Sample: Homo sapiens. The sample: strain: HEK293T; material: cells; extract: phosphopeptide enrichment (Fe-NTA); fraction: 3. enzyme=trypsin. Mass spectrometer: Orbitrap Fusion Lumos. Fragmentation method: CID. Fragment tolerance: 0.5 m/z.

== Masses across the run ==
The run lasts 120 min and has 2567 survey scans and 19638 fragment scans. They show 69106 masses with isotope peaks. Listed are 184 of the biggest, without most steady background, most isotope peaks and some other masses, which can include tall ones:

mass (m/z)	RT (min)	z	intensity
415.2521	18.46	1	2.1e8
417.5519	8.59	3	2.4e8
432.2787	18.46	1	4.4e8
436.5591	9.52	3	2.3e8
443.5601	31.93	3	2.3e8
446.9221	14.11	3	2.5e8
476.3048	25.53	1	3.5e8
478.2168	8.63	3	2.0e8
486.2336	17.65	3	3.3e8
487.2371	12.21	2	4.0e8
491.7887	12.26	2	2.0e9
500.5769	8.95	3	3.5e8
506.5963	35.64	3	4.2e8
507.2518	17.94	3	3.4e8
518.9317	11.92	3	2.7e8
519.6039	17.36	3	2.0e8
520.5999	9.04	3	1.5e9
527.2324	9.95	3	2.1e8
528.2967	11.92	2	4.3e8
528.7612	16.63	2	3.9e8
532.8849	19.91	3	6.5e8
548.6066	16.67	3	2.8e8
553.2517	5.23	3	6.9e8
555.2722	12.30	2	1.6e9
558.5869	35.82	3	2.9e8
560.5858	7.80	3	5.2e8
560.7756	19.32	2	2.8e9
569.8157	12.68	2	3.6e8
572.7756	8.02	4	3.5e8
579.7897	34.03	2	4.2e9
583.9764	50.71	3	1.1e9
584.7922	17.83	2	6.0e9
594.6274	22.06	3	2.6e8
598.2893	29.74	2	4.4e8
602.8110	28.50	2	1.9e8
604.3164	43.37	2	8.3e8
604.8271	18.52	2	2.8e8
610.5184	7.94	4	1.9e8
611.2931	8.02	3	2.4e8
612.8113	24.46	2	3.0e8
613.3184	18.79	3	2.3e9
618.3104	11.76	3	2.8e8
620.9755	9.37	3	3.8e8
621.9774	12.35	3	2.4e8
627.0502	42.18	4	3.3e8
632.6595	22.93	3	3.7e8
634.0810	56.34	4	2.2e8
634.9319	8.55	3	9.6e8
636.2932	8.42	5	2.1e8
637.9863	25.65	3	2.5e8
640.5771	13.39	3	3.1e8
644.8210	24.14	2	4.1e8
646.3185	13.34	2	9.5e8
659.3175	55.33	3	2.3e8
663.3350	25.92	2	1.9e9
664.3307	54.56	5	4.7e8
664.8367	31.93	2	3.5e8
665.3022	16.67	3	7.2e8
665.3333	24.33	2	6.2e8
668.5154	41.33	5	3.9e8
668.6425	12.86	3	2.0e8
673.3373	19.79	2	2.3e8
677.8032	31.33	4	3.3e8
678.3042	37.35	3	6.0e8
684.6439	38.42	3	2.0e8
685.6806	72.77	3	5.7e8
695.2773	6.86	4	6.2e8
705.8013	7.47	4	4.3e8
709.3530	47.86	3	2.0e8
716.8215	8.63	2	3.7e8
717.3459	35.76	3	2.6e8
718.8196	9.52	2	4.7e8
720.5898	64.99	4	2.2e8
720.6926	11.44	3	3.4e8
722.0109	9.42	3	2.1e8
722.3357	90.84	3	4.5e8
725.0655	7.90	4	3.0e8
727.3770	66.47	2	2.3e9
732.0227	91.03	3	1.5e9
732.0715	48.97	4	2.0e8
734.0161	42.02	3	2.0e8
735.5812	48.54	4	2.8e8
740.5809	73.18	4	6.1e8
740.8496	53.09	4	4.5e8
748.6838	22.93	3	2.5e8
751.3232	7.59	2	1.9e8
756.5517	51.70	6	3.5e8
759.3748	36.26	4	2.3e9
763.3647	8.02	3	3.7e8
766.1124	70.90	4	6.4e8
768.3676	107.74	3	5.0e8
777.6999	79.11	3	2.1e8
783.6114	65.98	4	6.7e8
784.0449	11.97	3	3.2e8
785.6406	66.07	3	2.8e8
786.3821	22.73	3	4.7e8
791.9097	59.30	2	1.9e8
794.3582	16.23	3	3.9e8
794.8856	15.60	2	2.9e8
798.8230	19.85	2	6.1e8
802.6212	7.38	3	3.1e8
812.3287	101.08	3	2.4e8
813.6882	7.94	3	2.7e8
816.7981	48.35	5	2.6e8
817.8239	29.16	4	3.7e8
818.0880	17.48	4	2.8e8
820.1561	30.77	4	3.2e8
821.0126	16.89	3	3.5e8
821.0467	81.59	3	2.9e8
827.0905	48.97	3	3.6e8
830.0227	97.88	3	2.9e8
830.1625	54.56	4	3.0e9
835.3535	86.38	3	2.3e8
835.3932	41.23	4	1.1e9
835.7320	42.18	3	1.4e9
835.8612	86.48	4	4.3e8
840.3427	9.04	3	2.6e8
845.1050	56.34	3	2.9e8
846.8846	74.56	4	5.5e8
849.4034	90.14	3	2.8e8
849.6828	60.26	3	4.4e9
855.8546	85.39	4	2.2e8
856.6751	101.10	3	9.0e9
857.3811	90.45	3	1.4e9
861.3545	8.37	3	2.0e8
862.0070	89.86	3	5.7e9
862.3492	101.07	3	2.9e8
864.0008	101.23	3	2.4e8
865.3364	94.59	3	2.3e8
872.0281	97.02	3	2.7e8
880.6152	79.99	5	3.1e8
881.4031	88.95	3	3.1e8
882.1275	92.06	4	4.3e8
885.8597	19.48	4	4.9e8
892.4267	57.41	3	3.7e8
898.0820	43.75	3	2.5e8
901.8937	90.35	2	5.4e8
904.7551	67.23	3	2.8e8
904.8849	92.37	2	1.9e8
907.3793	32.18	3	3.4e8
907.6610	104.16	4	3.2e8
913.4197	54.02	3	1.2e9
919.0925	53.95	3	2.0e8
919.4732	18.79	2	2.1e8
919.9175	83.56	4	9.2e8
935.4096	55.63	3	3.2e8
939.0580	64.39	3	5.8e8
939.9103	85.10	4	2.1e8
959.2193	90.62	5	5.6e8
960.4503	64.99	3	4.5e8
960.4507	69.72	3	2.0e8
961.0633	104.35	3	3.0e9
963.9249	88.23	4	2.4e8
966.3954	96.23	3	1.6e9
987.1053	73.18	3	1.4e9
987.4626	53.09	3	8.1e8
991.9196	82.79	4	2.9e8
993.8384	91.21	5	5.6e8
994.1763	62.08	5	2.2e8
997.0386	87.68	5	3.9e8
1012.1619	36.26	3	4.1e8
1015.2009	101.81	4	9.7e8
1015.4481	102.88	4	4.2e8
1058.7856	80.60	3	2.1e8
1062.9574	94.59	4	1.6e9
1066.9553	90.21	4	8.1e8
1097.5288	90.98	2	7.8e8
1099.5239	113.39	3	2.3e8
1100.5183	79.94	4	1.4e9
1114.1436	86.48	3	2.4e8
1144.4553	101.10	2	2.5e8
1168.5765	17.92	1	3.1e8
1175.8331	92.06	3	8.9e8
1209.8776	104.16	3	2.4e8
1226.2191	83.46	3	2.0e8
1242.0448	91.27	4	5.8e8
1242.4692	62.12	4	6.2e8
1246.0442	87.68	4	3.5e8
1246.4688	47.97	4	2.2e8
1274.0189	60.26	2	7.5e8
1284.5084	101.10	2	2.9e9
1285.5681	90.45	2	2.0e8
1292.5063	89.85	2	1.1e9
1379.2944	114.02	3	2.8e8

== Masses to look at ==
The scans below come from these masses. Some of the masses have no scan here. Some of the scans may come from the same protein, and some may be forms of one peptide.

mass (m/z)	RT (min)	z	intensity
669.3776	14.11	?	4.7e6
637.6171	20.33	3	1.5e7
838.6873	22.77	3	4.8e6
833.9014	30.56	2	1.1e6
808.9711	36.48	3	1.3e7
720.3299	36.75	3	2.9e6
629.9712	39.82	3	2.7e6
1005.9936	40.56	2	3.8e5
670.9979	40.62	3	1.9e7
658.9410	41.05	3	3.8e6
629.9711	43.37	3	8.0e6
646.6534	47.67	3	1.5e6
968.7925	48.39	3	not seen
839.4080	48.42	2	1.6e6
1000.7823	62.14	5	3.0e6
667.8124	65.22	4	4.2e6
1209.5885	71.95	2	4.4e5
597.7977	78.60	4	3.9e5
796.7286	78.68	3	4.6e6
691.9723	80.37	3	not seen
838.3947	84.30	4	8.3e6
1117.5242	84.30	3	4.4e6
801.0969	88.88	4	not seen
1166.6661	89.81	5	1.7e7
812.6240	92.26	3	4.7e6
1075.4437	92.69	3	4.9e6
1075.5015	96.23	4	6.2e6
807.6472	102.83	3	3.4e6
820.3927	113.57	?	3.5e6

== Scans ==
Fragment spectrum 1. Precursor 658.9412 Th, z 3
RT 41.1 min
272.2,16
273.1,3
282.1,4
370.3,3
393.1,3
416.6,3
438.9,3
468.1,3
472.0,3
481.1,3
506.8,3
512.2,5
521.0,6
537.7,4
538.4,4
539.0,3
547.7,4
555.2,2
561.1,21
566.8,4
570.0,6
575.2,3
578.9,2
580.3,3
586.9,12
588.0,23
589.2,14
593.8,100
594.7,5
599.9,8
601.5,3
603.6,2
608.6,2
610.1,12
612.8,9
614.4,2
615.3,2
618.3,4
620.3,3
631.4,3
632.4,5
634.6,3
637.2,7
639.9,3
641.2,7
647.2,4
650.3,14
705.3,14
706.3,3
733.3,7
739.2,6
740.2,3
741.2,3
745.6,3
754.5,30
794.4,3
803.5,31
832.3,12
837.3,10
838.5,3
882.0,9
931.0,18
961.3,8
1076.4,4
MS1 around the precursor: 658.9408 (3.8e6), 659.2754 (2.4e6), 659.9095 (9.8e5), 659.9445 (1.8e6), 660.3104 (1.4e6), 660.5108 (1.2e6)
Leading candidate: (tmt)-S(ph)APAS(ph)PTHPGLMS(ph)PR - 70%; else (tmt)-SAPAS(ph)PT(ph)HPGLMS(ph)PR - 10%; else (tmt)-S(ph)APASPT(ph)HPGLMS(ph)PR - 5%
Same sequence; the site is what is uncertain.
Labelled peaks, assuming the first:
272.2	y2
837.3	y7
586.9	y10(2+)
754.5	y13(2+)
468.1	b2
803.5	b13-H3PO4(2+)
561.1	b8-H2O(2+) or b8-NH3(2+)
705.3	b5-H3PO4 or y13-H3PO4(2+)
838.5	y7 13C

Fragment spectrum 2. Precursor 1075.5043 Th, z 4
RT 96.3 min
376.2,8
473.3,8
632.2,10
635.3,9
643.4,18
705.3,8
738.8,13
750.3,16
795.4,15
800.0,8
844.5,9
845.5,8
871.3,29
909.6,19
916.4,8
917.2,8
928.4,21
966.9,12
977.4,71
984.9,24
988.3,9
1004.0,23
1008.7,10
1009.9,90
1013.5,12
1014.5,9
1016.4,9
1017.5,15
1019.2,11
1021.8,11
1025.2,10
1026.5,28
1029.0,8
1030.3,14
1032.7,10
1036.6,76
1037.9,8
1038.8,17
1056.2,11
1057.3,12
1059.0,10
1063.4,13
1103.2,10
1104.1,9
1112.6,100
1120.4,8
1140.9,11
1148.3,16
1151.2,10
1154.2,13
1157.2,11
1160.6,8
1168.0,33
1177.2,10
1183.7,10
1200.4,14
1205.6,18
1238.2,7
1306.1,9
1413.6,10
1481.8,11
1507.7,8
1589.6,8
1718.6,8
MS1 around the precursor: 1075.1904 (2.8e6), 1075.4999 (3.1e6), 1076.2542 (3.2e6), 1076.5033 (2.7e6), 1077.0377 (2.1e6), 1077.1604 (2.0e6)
Leading candidate: (tmt)-EGESPAAGPPPQELVEEEPSAPPT(ph)LLEEETEDGSDK(tmt) - 35%; else (tmt)-EGESPAAGPPPQELVEEEPSAPPTLLEEET(ph)EDGSDK(tmt) - 35%; else (tmt)-EGESPAAGPPPQELVEEEPS(ph)APPTLLEEETEDGSDK(tmt) - 20%; else none of these - 10%
Same sequence; the site is what is uncertain.
Labelled peaks, assuming the first:
376.2	y1
635.3	y4
750.3	y5
984.9	y15(2+)
1112.6	y18(2+)
1177.2	y19(2+)
1306.1	y21(2+)
632.2	b4
871.3	b7
928.4	b8
1025.2	b9
1589.6	b14
909.6	b16(2+)
1038.8	b18(2+)
473.3	y2-H2O
1063.4	y18-H3PO4(2+)
1168.0	y19-H2O(2+)
1157.2	b21-H2O(2+)
1205.6	b22-H2O(2+)

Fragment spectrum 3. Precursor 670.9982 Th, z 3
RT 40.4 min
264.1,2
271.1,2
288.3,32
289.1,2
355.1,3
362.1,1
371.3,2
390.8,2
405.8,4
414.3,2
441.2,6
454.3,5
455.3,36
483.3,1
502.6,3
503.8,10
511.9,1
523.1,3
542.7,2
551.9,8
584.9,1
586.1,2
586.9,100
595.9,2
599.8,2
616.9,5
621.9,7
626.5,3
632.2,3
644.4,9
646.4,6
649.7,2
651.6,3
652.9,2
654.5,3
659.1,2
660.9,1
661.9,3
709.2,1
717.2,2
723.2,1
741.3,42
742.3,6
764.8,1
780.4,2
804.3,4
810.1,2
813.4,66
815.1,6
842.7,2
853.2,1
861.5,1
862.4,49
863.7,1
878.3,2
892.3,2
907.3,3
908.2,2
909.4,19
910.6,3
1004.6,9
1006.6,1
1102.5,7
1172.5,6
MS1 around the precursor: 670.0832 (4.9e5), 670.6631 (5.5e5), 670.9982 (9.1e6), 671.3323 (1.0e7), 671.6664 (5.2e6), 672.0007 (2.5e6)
Leading candidate: (tmt)-PRPEAEPPS(ph)PPSGDLR - 98%
Labelled peaks:
288.3	y2
644.4	y6
741.3	y7
371.3	y7(2+)
1102.5	y10
551.9	y10(2+)
390.8	b5(2+)
909.4	b6
862.4	b14(2+)
405.8	y8-H3PO4(2+)
454.3	y9-H3PO4(2+)
1004.6	y10-H3PO4
586.9	b9-H3PO4(2+)
813.4	b14-H3PO4(2+)
742.3	y7 13C

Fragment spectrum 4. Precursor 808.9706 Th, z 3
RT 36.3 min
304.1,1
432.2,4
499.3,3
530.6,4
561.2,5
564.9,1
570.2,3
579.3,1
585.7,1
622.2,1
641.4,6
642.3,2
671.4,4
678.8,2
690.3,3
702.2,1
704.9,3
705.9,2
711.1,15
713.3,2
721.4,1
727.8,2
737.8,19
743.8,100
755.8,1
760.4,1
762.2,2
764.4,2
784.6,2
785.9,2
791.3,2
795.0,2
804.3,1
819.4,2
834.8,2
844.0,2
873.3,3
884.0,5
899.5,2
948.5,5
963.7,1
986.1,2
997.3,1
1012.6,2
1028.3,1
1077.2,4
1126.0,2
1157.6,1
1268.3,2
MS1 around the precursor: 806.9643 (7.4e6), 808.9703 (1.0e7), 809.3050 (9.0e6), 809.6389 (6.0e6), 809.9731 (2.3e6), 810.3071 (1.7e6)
Leading candidate: (tmt)-GLVAAYS(ph)GES(ph)DS(ph)EEEQER - 98%
Labelled peaks:
432.2	y3
561.2	y4
690.3	y5
1268.3	y9
499.3	b3
641.4	b5
1126.0	b17(2+)
678.8	y11-H3PO4(2+)
762.2	y12-H3PO4(2+)
873.3	b7-H3PO4
671.4	b11-H3PO4(2+)
711.1	b11-H2O(2+)
948.5	b15-H3PO4(2+)
1012.6	b16-H3PO4(2+)
1077.2	b17-H3PO4(2+)
642.3	b5 13C

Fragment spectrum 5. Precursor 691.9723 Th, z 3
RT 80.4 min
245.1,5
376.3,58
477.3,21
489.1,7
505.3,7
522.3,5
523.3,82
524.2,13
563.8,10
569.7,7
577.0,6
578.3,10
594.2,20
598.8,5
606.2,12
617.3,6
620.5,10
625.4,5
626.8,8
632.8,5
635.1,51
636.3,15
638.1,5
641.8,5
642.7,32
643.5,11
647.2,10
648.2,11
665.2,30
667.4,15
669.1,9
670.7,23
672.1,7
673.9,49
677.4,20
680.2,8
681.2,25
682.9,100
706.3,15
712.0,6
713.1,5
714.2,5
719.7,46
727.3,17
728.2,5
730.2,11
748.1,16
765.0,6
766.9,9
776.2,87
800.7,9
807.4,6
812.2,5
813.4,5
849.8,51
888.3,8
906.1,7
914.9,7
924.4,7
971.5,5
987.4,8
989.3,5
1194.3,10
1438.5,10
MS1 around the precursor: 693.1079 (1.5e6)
Leading candidate: (tmt)-SS(ph)LS(ph)GDEEDELFK(tmt) - 45%; else (tmt)-S(ph)S(ph)LSGDEEDELFK(tmt) - 35%; else (tmt)-S(ph)SLS(ph)GDEEDELFK(tmt) - 20%
Same sequence; the site is what is uncertain.
Labelled peaks, assuming the first:
376.3	y1
523.3	y2
569.7	y7(2+)
1194.3	b8
1438.5	b10
719.7	b10(2+)
776.2	b11(2+)
849.8	b12(2+)
730.2	y10-H2O(2+)
606.2	b9-H3PO4(2+)
670.7	b10-H3PO4(2+)
727.3	b11-H3PO4(2+)
800.7	b12-H3PO4(2+)
524.2	y2 13C

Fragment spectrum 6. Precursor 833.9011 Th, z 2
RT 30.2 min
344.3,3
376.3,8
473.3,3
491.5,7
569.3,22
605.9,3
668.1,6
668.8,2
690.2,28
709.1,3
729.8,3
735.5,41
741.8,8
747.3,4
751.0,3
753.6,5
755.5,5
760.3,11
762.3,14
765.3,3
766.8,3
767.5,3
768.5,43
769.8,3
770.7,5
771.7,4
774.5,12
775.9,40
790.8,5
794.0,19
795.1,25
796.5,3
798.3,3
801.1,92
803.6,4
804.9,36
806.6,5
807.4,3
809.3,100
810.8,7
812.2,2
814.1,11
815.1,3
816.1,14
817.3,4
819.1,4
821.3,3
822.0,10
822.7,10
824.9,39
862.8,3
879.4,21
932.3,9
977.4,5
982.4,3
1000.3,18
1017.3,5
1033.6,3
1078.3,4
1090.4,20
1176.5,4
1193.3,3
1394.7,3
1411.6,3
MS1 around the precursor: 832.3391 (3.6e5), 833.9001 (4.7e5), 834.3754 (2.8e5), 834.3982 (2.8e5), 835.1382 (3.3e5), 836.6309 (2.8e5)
Leading candidate: (tmt)-NSGSDGSPS(ph)PLLAR - 80%; else (tmt)-NSGSDGS(ph)PSPLLAR - 10%
Same sequence; the site is what is uncertain.
Labelled peaks, assuming the first:
569.3	y5
977.4	y9
344.3	b1
690.2	b5
747.3	b6
735.5	y7-H3PO4
879.4	y9-H3PO4
817.3	b7-NH3
1000.3	b9-H3PO4
1394.7	b13-H3PO4
824.9	parent-H2O(2+)

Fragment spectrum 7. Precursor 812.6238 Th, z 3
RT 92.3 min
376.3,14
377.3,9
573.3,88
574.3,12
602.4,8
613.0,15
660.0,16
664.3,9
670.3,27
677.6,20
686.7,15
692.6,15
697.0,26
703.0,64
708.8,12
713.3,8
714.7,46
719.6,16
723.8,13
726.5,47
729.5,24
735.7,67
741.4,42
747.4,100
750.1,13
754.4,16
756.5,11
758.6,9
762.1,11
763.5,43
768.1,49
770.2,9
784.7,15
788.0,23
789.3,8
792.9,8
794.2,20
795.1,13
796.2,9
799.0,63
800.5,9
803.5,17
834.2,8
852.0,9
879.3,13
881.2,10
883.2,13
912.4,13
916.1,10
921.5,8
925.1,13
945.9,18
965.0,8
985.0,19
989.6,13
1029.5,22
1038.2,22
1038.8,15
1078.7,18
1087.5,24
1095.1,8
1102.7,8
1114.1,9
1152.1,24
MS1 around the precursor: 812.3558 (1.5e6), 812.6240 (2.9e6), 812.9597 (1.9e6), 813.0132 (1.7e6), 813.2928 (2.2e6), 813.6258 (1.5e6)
Leading candidate: (tmt)-FPVPELS(ph)DQEGDS(ph)SS(ph)EED - 45%; else (tmt)-FPVPELS(ph)DQEGDS(ph)S(ph)SEED - 30%; else (tmt)-FPVPELS(ph)DQEGDSS(ph)S(ph)EED - 10%
Same sequence; the site is what is uncertain.
Labelled peaks, assuming the first:
985.0	y8
1114.1	y9
573.3	b3
670.3	b4
912.4	b6
726.5	b10(2+)
1087.5	b16(2+)
1152.1	b17(2+)
613.0	b9-H3PO4(2+)
763.5	b12-H3PO4(2+)
1038.2	b16-H3PO4(2+)
1102.7	b17-H3PO4(2+)
574.3	b3 13C

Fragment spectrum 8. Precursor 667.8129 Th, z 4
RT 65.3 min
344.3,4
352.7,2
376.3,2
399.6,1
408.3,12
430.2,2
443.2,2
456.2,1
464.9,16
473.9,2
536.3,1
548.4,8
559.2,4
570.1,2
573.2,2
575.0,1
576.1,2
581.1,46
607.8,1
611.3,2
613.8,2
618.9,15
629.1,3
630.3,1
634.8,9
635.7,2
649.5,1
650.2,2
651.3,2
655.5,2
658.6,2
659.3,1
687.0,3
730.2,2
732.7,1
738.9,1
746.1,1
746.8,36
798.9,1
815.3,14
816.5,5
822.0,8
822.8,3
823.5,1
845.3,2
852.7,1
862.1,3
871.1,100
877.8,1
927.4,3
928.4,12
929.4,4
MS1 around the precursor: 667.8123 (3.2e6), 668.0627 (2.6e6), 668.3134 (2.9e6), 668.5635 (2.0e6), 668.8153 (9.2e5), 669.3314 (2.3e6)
Leading candidate: (tmt)-AEEQQLPPPLS(ph)PPSPST(ph)PNHR - 50%; else (tmt)-AEEQQLPPPLS(ph)PPS(ph)PSTPNHR - 20%; else (tmt)-AEEQQLPPPLSPPS(ph)PST(ph)PNHR - 10%; else (tmt)-AEEQQLPPPLS(ph)PPSPS(ph)TPNHR - 5%; else none of these - 15%
Same sequence; the site is what is uncertain.
Labelled peaks, assuming the first:
871.1	y15(2+)
581.1	y15(3+)
927.4	y16(2+)
746.8	y19(3+)
430.2	b2
559.2	b3
815.3	b5
408.3	b5(2+)
928.4	b6
464.9	b6(2+)
548.4	y15-H3PO4(3+) or y14(3+)
822.0	y15-H3PO4(2+) or y14(2+)
816.5	b5 13C
929.4	b6 13C

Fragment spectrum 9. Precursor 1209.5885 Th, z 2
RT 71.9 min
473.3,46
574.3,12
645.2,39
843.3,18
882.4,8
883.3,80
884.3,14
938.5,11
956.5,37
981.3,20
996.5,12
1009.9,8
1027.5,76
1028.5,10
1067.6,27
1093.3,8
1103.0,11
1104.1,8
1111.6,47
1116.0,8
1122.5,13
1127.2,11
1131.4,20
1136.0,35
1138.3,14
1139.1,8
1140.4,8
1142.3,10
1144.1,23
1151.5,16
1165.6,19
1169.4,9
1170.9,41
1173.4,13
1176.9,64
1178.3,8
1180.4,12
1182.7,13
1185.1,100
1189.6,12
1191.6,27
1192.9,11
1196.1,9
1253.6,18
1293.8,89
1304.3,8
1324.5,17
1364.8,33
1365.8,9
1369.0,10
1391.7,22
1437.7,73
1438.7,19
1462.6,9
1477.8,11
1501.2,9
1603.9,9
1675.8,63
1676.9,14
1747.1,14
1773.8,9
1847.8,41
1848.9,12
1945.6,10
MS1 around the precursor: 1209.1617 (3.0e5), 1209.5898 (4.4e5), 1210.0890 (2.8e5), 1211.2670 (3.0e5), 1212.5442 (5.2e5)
Leading candidate: (tmt)-GADTAPTLAPEALPS(ph)QGEVER - 99%
Labelled peaks:
884.3	y7
981.3	y8
1165.6	y10
1391.7	y12
1462.6	y13
1773.8	y16
473.3	b3
574.3	b4
645.2	b5
843.3	b7
956.5	b8
1027.5	b9
1253.6	b11
1324.5	b12
1437.7	b13
883.3	y8-H3PO4
996.5	y9-H3PO4
1067.6	y10-H3PO4
1477.8	y14-H3PO4
1675.8	y16-H3PO4
1847.8	y18-H3PO4
938.5	b8-H2O
1028.5	b9 13C
1438.7	b13 13C
1676.9	y16-H3PO4 13C
1848.9	y18-H3PO4 13C

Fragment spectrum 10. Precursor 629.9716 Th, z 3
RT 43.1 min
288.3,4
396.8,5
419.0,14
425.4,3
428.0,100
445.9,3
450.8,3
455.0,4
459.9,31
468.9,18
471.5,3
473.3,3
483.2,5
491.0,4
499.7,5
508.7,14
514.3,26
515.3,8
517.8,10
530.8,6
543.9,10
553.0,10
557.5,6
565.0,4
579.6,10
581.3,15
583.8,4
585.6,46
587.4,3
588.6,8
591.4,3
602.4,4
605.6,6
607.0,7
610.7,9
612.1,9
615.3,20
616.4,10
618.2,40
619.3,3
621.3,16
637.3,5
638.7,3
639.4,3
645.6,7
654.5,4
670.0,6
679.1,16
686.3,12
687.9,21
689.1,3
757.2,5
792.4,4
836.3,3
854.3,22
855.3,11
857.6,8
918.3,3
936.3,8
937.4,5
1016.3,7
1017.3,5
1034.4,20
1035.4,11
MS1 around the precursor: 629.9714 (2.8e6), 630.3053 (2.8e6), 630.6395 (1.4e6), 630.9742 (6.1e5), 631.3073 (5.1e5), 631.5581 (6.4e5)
Leading candidate: (tmt)-SPS(ph)PPDGSPAATPEIR - 85%; else (tmt)-S(ph)PSPPDGSPAATPEIR - 15%
Same sequence; the site is what is uncertain.
Labelled peaks, assuming the first:
288.3	y2
514.3	y4
615.3	y5
686.3	y6
854.3	y8
428.0	y8(2+)
499.7	y10(2+)
654.5	y13(2+)
581.3	b3
1034.4	b8
517.8	b8(2+)
637.3	b11(2+)
687.9	b12(2+)
483.2	b3-H3PO4
792.4	b6-H3PO4
936.3	b8-H3PO4
468.9	b8-H3PO4(2+)
508.7	b8-H2O(2+)
553.0	b10-H3PO4(2+)
515.3	y4 13C
616.4	y5 13C
855.3	y8 13C
937.4	b8-H3PO4 13C
1035.4	b8 13C

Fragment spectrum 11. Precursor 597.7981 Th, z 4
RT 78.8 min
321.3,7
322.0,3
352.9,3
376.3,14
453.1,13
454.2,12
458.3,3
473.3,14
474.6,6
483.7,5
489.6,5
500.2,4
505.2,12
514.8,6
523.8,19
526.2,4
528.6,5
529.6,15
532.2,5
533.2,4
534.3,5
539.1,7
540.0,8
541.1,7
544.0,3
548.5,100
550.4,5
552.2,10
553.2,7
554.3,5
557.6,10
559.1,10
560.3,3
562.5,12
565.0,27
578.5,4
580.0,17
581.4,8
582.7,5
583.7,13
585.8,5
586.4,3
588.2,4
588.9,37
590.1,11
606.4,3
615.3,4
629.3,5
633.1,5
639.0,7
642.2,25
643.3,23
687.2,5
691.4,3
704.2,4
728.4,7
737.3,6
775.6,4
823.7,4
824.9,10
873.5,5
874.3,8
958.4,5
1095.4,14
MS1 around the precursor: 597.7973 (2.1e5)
Leading candidate: (tmt)-QYTS(ph)PEEIDAQLQAEK(tmt) - 80%; else (tmt)-QYT(ph)SPEEIDAQLQAEK(tmt) - 10%
Same sequence; the site is what is uncertain.
Labelled peaks, assuming the first:
376.3	y1
505.2	y2
473.3	y6(2+)
691.4	b4-H3PO4

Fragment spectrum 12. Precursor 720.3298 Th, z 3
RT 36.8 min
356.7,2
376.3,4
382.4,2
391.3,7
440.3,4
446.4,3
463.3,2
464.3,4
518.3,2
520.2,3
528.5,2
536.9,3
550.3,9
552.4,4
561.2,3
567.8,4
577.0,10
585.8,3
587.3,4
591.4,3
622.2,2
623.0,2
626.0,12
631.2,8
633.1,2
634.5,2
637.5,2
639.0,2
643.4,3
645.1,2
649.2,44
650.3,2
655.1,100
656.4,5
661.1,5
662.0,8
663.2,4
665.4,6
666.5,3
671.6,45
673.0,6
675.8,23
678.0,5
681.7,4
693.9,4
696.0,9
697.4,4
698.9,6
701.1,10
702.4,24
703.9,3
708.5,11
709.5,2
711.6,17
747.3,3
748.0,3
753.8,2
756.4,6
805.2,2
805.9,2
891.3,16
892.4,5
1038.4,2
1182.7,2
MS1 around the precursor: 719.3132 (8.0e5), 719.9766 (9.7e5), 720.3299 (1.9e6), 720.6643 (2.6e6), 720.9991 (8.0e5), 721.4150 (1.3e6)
Leading candidate: (tmt)-ASS(ph)RVS(ph)GSFPEDSSK(tmt) - 45%; else (tmt)-AS(ph)SRVS(ph)GSFPEDSSK(tmt) - 40%; else (tmt)-AS(ph)S(ph)RVSGSFPEDSSK(tmt) - 5%
Same sequence; the site is what is uncertain.
Labelled peaks, assuming the first:
376.3	y1
463.3	y2
550.3	y3
665.4	y4
891.3	y6
1038.4	y7
1182.7	y9
711.6	b4
561.2	b8(2+)
748.0	b11(2+)
753.8	y12-H3PO4(2+)
440.3	b6-H3PO4(2+)
585.8	b9-H3PO4(2+)
626.0	b9-H2O(2+)
634.5	b10-H3PO4(2+)
698.9	b11-H3PO4(2+)
756.4	b12-H3PO4(2+)
666.5	y4 13C

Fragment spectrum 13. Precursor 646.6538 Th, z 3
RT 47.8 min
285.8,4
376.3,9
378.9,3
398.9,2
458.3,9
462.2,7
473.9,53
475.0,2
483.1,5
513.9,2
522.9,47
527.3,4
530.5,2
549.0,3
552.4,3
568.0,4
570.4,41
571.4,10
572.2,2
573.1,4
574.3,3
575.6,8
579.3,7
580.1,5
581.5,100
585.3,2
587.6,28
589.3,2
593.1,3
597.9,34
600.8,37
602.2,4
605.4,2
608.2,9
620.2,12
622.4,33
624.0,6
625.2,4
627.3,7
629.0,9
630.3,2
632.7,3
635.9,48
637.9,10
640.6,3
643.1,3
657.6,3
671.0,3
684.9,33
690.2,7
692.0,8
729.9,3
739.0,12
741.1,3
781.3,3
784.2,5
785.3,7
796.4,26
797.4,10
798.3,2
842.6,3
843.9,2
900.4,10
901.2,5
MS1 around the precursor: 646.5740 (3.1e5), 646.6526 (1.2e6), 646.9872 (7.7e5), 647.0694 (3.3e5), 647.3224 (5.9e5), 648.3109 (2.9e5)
Leading candidate: (tmt)-IDS(ph)RPPS(ph)PEPPK(tmt) - 99%
Labelled peaks:
376.3	y1
570.4	y3
796.4	y5
579.3	y8(2+)
458.3	b2
781.3	b4
620.2	b8(2+)
684.9	b9(2+)
692.0	y10-H3PO4(2+)
527.3	b3-H3PO4
522.9	b7-H3PO4(2+)
635.9	b9-H3PO4(2+)
797.4	y5 13C

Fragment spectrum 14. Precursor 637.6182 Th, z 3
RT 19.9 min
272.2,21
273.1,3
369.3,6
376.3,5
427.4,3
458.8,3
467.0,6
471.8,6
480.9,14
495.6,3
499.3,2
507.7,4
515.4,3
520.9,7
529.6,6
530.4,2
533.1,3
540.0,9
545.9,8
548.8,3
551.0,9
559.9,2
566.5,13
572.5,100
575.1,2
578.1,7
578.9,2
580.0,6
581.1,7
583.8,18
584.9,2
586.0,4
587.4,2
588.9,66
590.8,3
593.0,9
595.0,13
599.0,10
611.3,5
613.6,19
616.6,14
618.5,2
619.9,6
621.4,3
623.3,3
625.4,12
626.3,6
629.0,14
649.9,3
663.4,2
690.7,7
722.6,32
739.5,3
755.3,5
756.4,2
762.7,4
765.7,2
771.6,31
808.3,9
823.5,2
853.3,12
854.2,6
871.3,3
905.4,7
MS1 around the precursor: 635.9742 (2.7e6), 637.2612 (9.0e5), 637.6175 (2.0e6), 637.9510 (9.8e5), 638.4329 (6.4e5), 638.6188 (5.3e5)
Leading candidate: (tmt)-SAPAS(ph)PTHPGLM(ox)S(ph)PR - 75%; else (tmt)-S(ph)APASPTHPGLM(ox)S(ph)PR - 20%; else (tmt)-SAPASPT(ph)HPGLM(ox)S(ph)PR - 5%
Same sequence; the site is what is uncertain.
Labelled peaks, assuming the first:
272.2	y2
853.3	y7
427.4	y7(2+)
595.0	y10(2+)
625.4	b5-H3PO4
823.5	b7-H3PO4
480.9	b8-H3PO4(2+)
771.6	b13-H3PO4(2+)
626.3	b5-H3PO4 13C
854.2	y7 13C

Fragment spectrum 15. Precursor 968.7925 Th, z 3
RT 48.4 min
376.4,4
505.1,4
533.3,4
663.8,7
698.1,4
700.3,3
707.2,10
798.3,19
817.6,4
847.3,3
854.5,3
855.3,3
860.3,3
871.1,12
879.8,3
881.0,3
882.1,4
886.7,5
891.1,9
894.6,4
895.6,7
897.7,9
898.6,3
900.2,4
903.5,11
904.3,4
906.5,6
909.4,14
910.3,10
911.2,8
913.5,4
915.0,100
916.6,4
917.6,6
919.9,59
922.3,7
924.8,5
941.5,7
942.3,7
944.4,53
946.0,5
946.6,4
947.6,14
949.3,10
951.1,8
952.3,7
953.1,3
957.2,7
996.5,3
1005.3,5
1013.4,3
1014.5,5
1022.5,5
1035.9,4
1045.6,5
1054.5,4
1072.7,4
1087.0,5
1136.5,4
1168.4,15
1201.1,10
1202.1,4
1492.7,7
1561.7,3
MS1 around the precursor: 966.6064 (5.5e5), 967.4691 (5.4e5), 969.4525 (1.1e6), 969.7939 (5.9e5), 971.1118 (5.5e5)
Leading candidate: (tmt)-DQPDGSSLS(ph)PAQSPSQSQPPAASSLR - 50%; else (tmt)-DQPDGSSLSPAQS(ph)PSQSQPPAASSLR - 30%; else none of these - 20%
Same sequence; the site is what is uncertain.
Labelled peaks, assuming the first:
533.3	y5
798.3	y8
1013.4	y10
707.2	y14(2+)
916.6	b7
1492.7	b12
909.4	y9-NH3
996.5	y10-NH3
946.0	y19-H3PO4(2+)
1561.7	b13-H2O
897.7	b16-H3PO4(2+)
1168.4	y23(2+) or a9
910.3	y9-NH3 13C

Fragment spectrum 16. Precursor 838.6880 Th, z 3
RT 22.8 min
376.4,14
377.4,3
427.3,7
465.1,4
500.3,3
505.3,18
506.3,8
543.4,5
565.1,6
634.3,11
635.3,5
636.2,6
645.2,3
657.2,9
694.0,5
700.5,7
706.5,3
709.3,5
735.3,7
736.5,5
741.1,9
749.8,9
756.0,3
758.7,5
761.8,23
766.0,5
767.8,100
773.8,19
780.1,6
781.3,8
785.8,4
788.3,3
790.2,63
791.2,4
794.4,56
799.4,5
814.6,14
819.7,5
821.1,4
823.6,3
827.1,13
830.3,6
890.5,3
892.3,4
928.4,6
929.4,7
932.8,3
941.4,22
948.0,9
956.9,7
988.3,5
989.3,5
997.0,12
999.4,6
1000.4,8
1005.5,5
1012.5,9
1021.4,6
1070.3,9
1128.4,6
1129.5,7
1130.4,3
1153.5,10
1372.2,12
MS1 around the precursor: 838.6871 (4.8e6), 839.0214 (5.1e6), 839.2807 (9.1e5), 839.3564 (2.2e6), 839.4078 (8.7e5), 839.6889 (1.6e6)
Leading candidate: (tmt)-ALEQQEAES(ph)DSS(ph)DTEEK(tmt) - 50%; else (tmt)-ALEQQEAESDS(ph)S(ph)DTEEK(tmt) - 20%; else (tmt)-ALEQQEAES(ph)DS(ph)SDTEEK(tmt) - 15%; else none of these - 15%
Same sequence; the site is what is uncertain.
Labelled peaks, assuming the first:
376.4	y1
505.3	y2
634.3	y3
735.3	y4
694.0	y9(2+)
543.4	b3
799.4	b5
928.4	b6
1128.4	b8
890.5	b13(2+)
1005.5	b15(2+)
1070.3	b16(2+)
1000.4	y6-NH3
709.3	y10-H3PO4(2+)
657.2	b10-H3PO4(2+)
700.5	b11-H3PO4(2+)
377.4	y1 13C
506.3	y2 13C
635.3	y3 13C

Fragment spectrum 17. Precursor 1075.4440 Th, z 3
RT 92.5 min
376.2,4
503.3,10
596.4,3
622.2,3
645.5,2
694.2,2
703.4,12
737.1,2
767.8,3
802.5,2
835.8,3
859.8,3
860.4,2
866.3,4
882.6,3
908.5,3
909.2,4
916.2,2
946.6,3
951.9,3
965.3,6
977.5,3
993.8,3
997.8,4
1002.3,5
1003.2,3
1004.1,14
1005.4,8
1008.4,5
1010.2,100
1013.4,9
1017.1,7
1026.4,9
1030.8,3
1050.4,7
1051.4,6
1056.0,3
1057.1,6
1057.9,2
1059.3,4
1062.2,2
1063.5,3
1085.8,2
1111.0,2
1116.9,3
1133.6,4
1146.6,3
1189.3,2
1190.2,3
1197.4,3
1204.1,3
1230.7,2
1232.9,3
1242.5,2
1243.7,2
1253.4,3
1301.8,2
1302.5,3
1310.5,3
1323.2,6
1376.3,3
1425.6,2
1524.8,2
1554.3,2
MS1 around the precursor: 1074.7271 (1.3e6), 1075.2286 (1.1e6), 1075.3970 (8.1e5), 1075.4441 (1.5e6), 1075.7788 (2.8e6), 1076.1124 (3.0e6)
Leading candidate: (tmt)-REFVEDGEVDES(ph)DIS(ph)DFEDMDK(tmt) - 99%
Labelled peaks:
376.2	y1
622.2	y3
737.1	y4
866.3	y5
1013.4	y6
503.3	b6(2+)
703.4	b10(2+)
767.8	b11(2+)
965.3	b14(2+)
1197.4	y8-H3PO4
1310.5	y9-H3PO4
1425.6	y10-H3PO4
802.5	b12-H3PO4(2+)
859.8	b13-H3PO4(2+)
1376.3	b21-H3PO4(2+)

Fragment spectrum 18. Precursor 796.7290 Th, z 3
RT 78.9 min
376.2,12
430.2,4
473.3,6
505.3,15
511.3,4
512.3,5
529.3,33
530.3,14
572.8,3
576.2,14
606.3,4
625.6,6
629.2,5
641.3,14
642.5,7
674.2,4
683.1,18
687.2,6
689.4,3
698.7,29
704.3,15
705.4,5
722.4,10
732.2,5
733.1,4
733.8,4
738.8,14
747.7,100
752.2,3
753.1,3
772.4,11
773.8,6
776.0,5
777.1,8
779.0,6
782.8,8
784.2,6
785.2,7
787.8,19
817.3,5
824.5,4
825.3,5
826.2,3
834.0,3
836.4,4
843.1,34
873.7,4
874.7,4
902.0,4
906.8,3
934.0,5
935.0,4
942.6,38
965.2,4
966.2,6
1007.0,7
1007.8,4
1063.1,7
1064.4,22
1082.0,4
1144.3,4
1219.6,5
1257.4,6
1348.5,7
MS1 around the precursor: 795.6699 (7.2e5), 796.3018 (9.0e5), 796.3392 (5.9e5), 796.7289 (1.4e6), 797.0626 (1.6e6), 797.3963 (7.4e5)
Leading candidate: (tmt)-QY(ph)TSPEEIDAQLQAEK(tmt) - 75%; else (tmt)-QYTS(ph)PEEIDAQLQAEK(tmt) - 15%; else none of these - 10%
Same sequence; the site is what is uncertain.
Labelled peaks, assuming the first:
376.2	y1
505.3	y2
576.2	y3
704.3	y4
817.3	y5
1144.3	b7
1257.4	b8
629.2	b8(2+)
722.4	b10(2+)
843.1	b12(2+)
942.6	b14(2+)
772.4	b4-NH3
674.2	a3
705.4	y4 13C

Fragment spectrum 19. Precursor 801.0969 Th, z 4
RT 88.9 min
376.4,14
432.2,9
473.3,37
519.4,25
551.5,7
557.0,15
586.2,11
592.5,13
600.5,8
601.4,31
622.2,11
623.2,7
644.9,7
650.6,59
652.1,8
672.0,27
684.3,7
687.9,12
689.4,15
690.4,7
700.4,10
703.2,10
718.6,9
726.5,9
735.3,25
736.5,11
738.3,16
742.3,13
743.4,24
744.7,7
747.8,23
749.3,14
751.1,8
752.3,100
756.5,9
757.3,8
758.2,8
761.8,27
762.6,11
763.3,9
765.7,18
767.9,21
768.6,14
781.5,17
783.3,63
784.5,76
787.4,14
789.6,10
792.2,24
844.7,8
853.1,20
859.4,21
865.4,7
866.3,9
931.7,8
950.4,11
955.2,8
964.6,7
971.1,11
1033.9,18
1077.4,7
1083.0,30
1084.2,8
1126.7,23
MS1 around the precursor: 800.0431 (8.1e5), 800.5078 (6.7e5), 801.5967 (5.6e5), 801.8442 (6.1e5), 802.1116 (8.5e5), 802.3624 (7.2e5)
Leading candidate: (tmt)-GYTALSQSPDENLVSLDS(ph)DS(ph)DGELGSR - 30%; else (tmt)-GYTALSQSPDENLVSLDSDS(ph)DGELGS(ph)R - 20%; else (tmt)-GYTALSQSPDENLVSLDS(ph)DSDGELGS(ph)R - 15%; else (tmt)-GYTALSQSPDENLVS(ph)LDSDS(ph)DGELGSR - 10%; else none of these - 25%
Same sequence; the site is what is uncertain.
Labelled peaks, assuming the first:
432.2	y4
749.3	y13(2+)
1083.0	y19(2+)
1126.7	y20(2+)
551.5	b3
622.2	b4
735.3	b5
950.4	b7
853.1	b14(2+)
601.4	y6-NH3
700.4	y13-H3PO4(2+)
1077.4	y20-H3PO4(2+)
736.5	b5 13C

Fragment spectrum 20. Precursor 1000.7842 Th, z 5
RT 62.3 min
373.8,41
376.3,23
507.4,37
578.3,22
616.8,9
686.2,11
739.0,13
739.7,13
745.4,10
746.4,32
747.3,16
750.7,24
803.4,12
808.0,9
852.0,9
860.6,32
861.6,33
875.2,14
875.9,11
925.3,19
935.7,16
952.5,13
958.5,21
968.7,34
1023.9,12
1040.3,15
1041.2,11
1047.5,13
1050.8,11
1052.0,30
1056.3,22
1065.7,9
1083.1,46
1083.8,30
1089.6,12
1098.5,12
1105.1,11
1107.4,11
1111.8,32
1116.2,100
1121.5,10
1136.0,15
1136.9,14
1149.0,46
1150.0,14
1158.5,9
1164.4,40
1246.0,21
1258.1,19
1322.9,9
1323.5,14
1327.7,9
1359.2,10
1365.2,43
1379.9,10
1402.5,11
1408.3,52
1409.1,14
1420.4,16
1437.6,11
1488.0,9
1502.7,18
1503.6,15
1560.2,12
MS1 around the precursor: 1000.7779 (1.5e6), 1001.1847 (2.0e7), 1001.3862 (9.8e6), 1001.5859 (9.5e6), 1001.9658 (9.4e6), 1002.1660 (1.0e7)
Leading candidate: unknown

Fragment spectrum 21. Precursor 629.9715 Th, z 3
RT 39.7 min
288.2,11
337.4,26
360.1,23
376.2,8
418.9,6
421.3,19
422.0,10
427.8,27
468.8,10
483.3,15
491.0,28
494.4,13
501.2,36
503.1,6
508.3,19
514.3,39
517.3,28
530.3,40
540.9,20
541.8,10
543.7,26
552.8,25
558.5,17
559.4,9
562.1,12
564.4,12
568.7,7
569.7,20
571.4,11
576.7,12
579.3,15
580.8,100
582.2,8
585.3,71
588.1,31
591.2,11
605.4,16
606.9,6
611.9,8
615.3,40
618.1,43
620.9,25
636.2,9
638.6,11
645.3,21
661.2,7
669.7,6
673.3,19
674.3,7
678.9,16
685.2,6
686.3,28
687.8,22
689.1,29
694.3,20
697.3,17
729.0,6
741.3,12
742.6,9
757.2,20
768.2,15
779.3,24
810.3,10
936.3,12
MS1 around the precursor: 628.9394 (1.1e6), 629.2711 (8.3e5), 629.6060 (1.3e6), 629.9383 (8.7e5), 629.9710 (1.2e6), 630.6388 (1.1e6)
Same precursor as scan 10, but 3 min earlier. A modification may sit on another residue here, which would move the fragments between the two sites. The peaks in common include that scan's y2, y4, y5, y6 and y8(2+).
Leading candidate: (tmt)-SPSPPDGS(ph)PAATPEIR - 95%
Labelled peaks:
288.2	y2
514.3	y4
615.3	y5
686.3	y6
757.2	y7
427.8	y8(2+)
694.3	y13(2+)
501.2	b3
810.3	b6
418.9	y8-H2O(2+)
685.2	y13-H2O(2+)
468.8	b8-H3PO4(2+)
517.3	b9-H3PO4(2+)
552.8	b10-H3PO4(2+)
588.1	b11-H3PO4(2+) or y11-H2O(2+)
687.8	b12(2+) or b13-H3PO4(2+)

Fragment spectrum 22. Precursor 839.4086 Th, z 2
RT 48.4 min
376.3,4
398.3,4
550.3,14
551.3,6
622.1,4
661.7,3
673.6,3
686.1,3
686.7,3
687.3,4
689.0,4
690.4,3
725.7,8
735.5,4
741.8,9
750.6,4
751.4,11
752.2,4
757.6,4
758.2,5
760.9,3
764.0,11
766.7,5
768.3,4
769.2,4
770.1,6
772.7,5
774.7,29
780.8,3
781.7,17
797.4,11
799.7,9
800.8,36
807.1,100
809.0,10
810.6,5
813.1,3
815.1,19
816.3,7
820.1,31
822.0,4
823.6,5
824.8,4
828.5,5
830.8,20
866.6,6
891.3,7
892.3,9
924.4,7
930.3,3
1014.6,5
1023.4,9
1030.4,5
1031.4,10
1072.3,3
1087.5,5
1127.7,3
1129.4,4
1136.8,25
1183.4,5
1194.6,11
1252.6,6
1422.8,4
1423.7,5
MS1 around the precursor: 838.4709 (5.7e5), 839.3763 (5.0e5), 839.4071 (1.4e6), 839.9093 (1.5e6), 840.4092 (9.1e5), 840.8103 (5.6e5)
Leading candidate: (tmt)-VS(ph)GSFPEDSSK(tmt) - 75%; else (tmt)-VSGS(ph)FPEDSSK(tmt) - 15%
Same sequence; the site is what is uncertain.
Labelled peaks, assuming the first:
376.3	y1
550.3	y3
891.3	y6
398.3	b2-H3PO4
622.1	b4-H2O
1030.4	b8-H3PO4
551.3	y3 13C

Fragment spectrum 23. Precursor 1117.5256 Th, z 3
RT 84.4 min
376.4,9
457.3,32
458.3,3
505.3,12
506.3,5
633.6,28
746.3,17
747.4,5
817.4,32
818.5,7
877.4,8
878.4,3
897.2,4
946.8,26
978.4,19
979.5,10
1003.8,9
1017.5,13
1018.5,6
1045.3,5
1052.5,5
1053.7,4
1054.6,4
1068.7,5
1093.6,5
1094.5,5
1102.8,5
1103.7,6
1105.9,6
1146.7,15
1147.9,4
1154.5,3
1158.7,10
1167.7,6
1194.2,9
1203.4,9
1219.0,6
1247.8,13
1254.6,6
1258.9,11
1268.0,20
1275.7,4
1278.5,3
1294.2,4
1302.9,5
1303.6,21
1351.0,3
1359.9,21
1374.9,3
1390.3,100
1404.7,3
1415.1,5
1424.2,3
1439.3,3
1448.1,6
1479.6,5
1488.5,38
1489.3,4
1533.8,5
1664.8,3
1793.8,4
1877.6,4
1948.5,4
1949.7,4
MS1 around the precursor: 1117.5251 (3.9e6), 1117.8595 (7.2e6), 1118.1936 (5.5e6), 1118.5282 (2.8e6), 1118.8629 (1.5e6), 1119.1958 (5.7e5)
Leading candidate: (tmt)-VQPPPETPAEEEMET(ph)ETEAEALQEK(tmt) - 95%; else (tmt)-VQPPPETPAEEEMETET(ph)EAEALQEK(tmt) - 5%
Same sequence; the site is what is uncertain.
Labelled peaks, assuming the first:
376.4	y1
505.3	y2
746.3	y4
817.4	y5
946.8	y6
1017.5	y7
1247.8	y9
457.3	b2
877.4	b6
978.4	b7
1275.7	b10
1404.7	b11
1533.8	b12
1664.8	b13
1793.8	b14
1052.5	b16(2+)
1167.7	b18(2+)
1203.4	b19(2+)
1268.0	b20(2+)
1359.9	b22(2+)
1488.5	b24(2+)
1390.3	y22-H2O(2+)
1003.8	b16-H3PO4(2+)
1158.7	b18-H2O(2+)
1194.2	b19-H2O(2+)
1374.9	b23-H3PO4(2+)
633.6	y3 or b4-H2O
1146.7	y8 or b9
458.3	b2 13C
506.3	y2 13C
747.4	y4 13C
818.5	y5 13C
878.4	b6 13C
979.5	b7 13C
1018.5	y7 13C

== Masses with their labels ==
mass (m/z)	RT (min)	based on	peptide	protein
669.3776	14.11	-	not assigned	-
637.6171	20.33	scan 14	(tmt)-SAPAS(ph)PTHPGLM(ox)S(ph)PR (site uncertain)	FOXK1
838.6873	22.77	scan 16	(tmt)-ALEQQEAES(ph)DSS(ph)DTEEK(tmt) (site uncertain)	MAK16
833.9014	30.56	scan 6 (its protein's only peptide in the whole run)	(tmt)-NSGSDGSPS(ph)PLLAR (site uncertain)	NCKAP5L (rests on one peptide)
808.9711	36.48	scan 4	(tmt)-GLVAAYS(ph)GES(ph)DS(ph)EEEQER	RBM10
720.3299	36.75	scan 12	(tmt)-ASS(ph)RVS(ph)GSFPEDSSK(tmt) (site uncertain)	STX7
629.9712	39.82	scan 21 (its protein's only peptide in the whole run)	(tmt)-SPSPPDGS(ph)PAATPEIR	BIN1 (or a close relative) (rests on one peptide)
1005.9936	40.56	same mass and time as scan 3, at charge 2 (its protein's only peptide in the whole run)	(tmt)-PRPEAEPPS(ph)PPSGDLR	TBC1D22A (rests on one peptide)
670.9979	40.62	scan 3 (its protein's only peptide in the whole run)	(tmt)-PRPEAEPPS(ph)PPSGDLR	TBC1D22A (rests on one peptide)
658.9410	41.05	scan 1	(tmt)-S(ph)APAS(ph)PTHPGLMS(ph)PR (site uncertain)	FOXK1
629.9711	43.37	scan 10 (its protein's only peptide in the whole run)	(tmt)-SPS(ph)PPDGSPAATPEIR (site uncertain)	BIN1 (or a close relative) (rests on one peptide)
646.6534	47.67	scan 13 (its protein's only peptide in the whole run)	(tmt)-IDS(ph)RPPS(ph)PEPPK(tmt)	ZFHX3 (rests on one peptide)
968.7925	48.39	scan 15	(tmt)-DQPDGSSLS(ph)PAQSPSQSQPPAASSLR (site uncertain)	MPRIP
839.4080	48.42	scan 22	(tmt)-VS(ph)GSFPEDSSK(tmt) (site uncertain)	STX7
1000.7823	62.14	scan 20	not assigned	-
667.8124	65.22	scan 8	(tmt)-AEEQQLPPPLS(ph)PPSPST(ph)PNHR (site uncertain)	MPRIP
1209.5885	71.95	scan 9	(tmt)-GADTAPTLAPEALPS(ph)QGEVER	PELP1
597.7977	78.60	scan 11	(tmt)-QYTS(ph)PEEIDAQLQAEK(tmt) (site uncertain)	PDAP1
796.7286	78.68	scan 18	(tmt)-QY(ph)TSPEEIDAQLQAEK(tmt) (site uncertain)	PDAP1
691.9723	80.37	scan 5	(tmt)-SS(ph)LS(ph)GDEEDELFK(tmt) (site uncertain)	FKBP15
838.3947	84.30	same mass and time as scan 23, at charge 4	(tmt)-VQPPPETPAEEEMET(ph)ETEAEALQEK(tmt) (site uncertain)	PELP1
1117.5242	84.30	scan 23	(tmt)-VQPPPETPAEEEMET(ph)ETEAEALQEK(tmt) (site uncertain)	PELP1
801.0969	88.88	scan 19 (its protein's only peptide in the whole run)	(tmt)-GYTALSQSPDENLVSLDS(ph)DS(ph)DGELGSR (only a guess)	FAM219B, if the peptide is right (rests on one peptide)
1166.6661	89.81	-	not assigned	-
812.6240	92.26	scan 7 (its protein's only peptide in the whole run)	(tmt)-FPVPELS(ph)DQEGDS(ph)SS(ph)EED (site uncertain)	PELO (rests on one peptide)
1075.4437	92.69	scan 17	(tmt)-REFVEDGEVDES(ph)DIS(ph)DFEDMDK(tmt)	MAK16
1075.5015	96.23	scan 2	(tmt)-EGESPAAGPPPQELVEEEPSAPPT(ph)LLEEETEDGSDK(tmt) (site uncertain)	PELP1
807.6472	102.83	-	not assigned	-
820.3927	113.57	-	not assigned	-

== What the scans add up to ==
- Scans 2, 9 and 23: 3 peptides of Proline-, glutamic acid- and leucine-rich protein 1 (PELP1, Q8IZL8). These scans cover residues 1019-1100 of its 1130 residues.
- Scans 8 and 15: 2 peptides of Myosin phosphatase Rho-interacting protein (MPRIP, Q6WCQ1). These scans cover residues 212-237 and 279-299 of its 1025 residues.
- Scans 12 and 22: 2 peptides of Syntaxin-7 (STX7, O15400). These scans cover residues 124-138 of its 261 residues.
- Scans 16 and 17: 2 peptides of Protein MAK16 homolog (MAK16, Q9BXY0). These scans cover residues 189-205 and 218-239 of its 300 residues.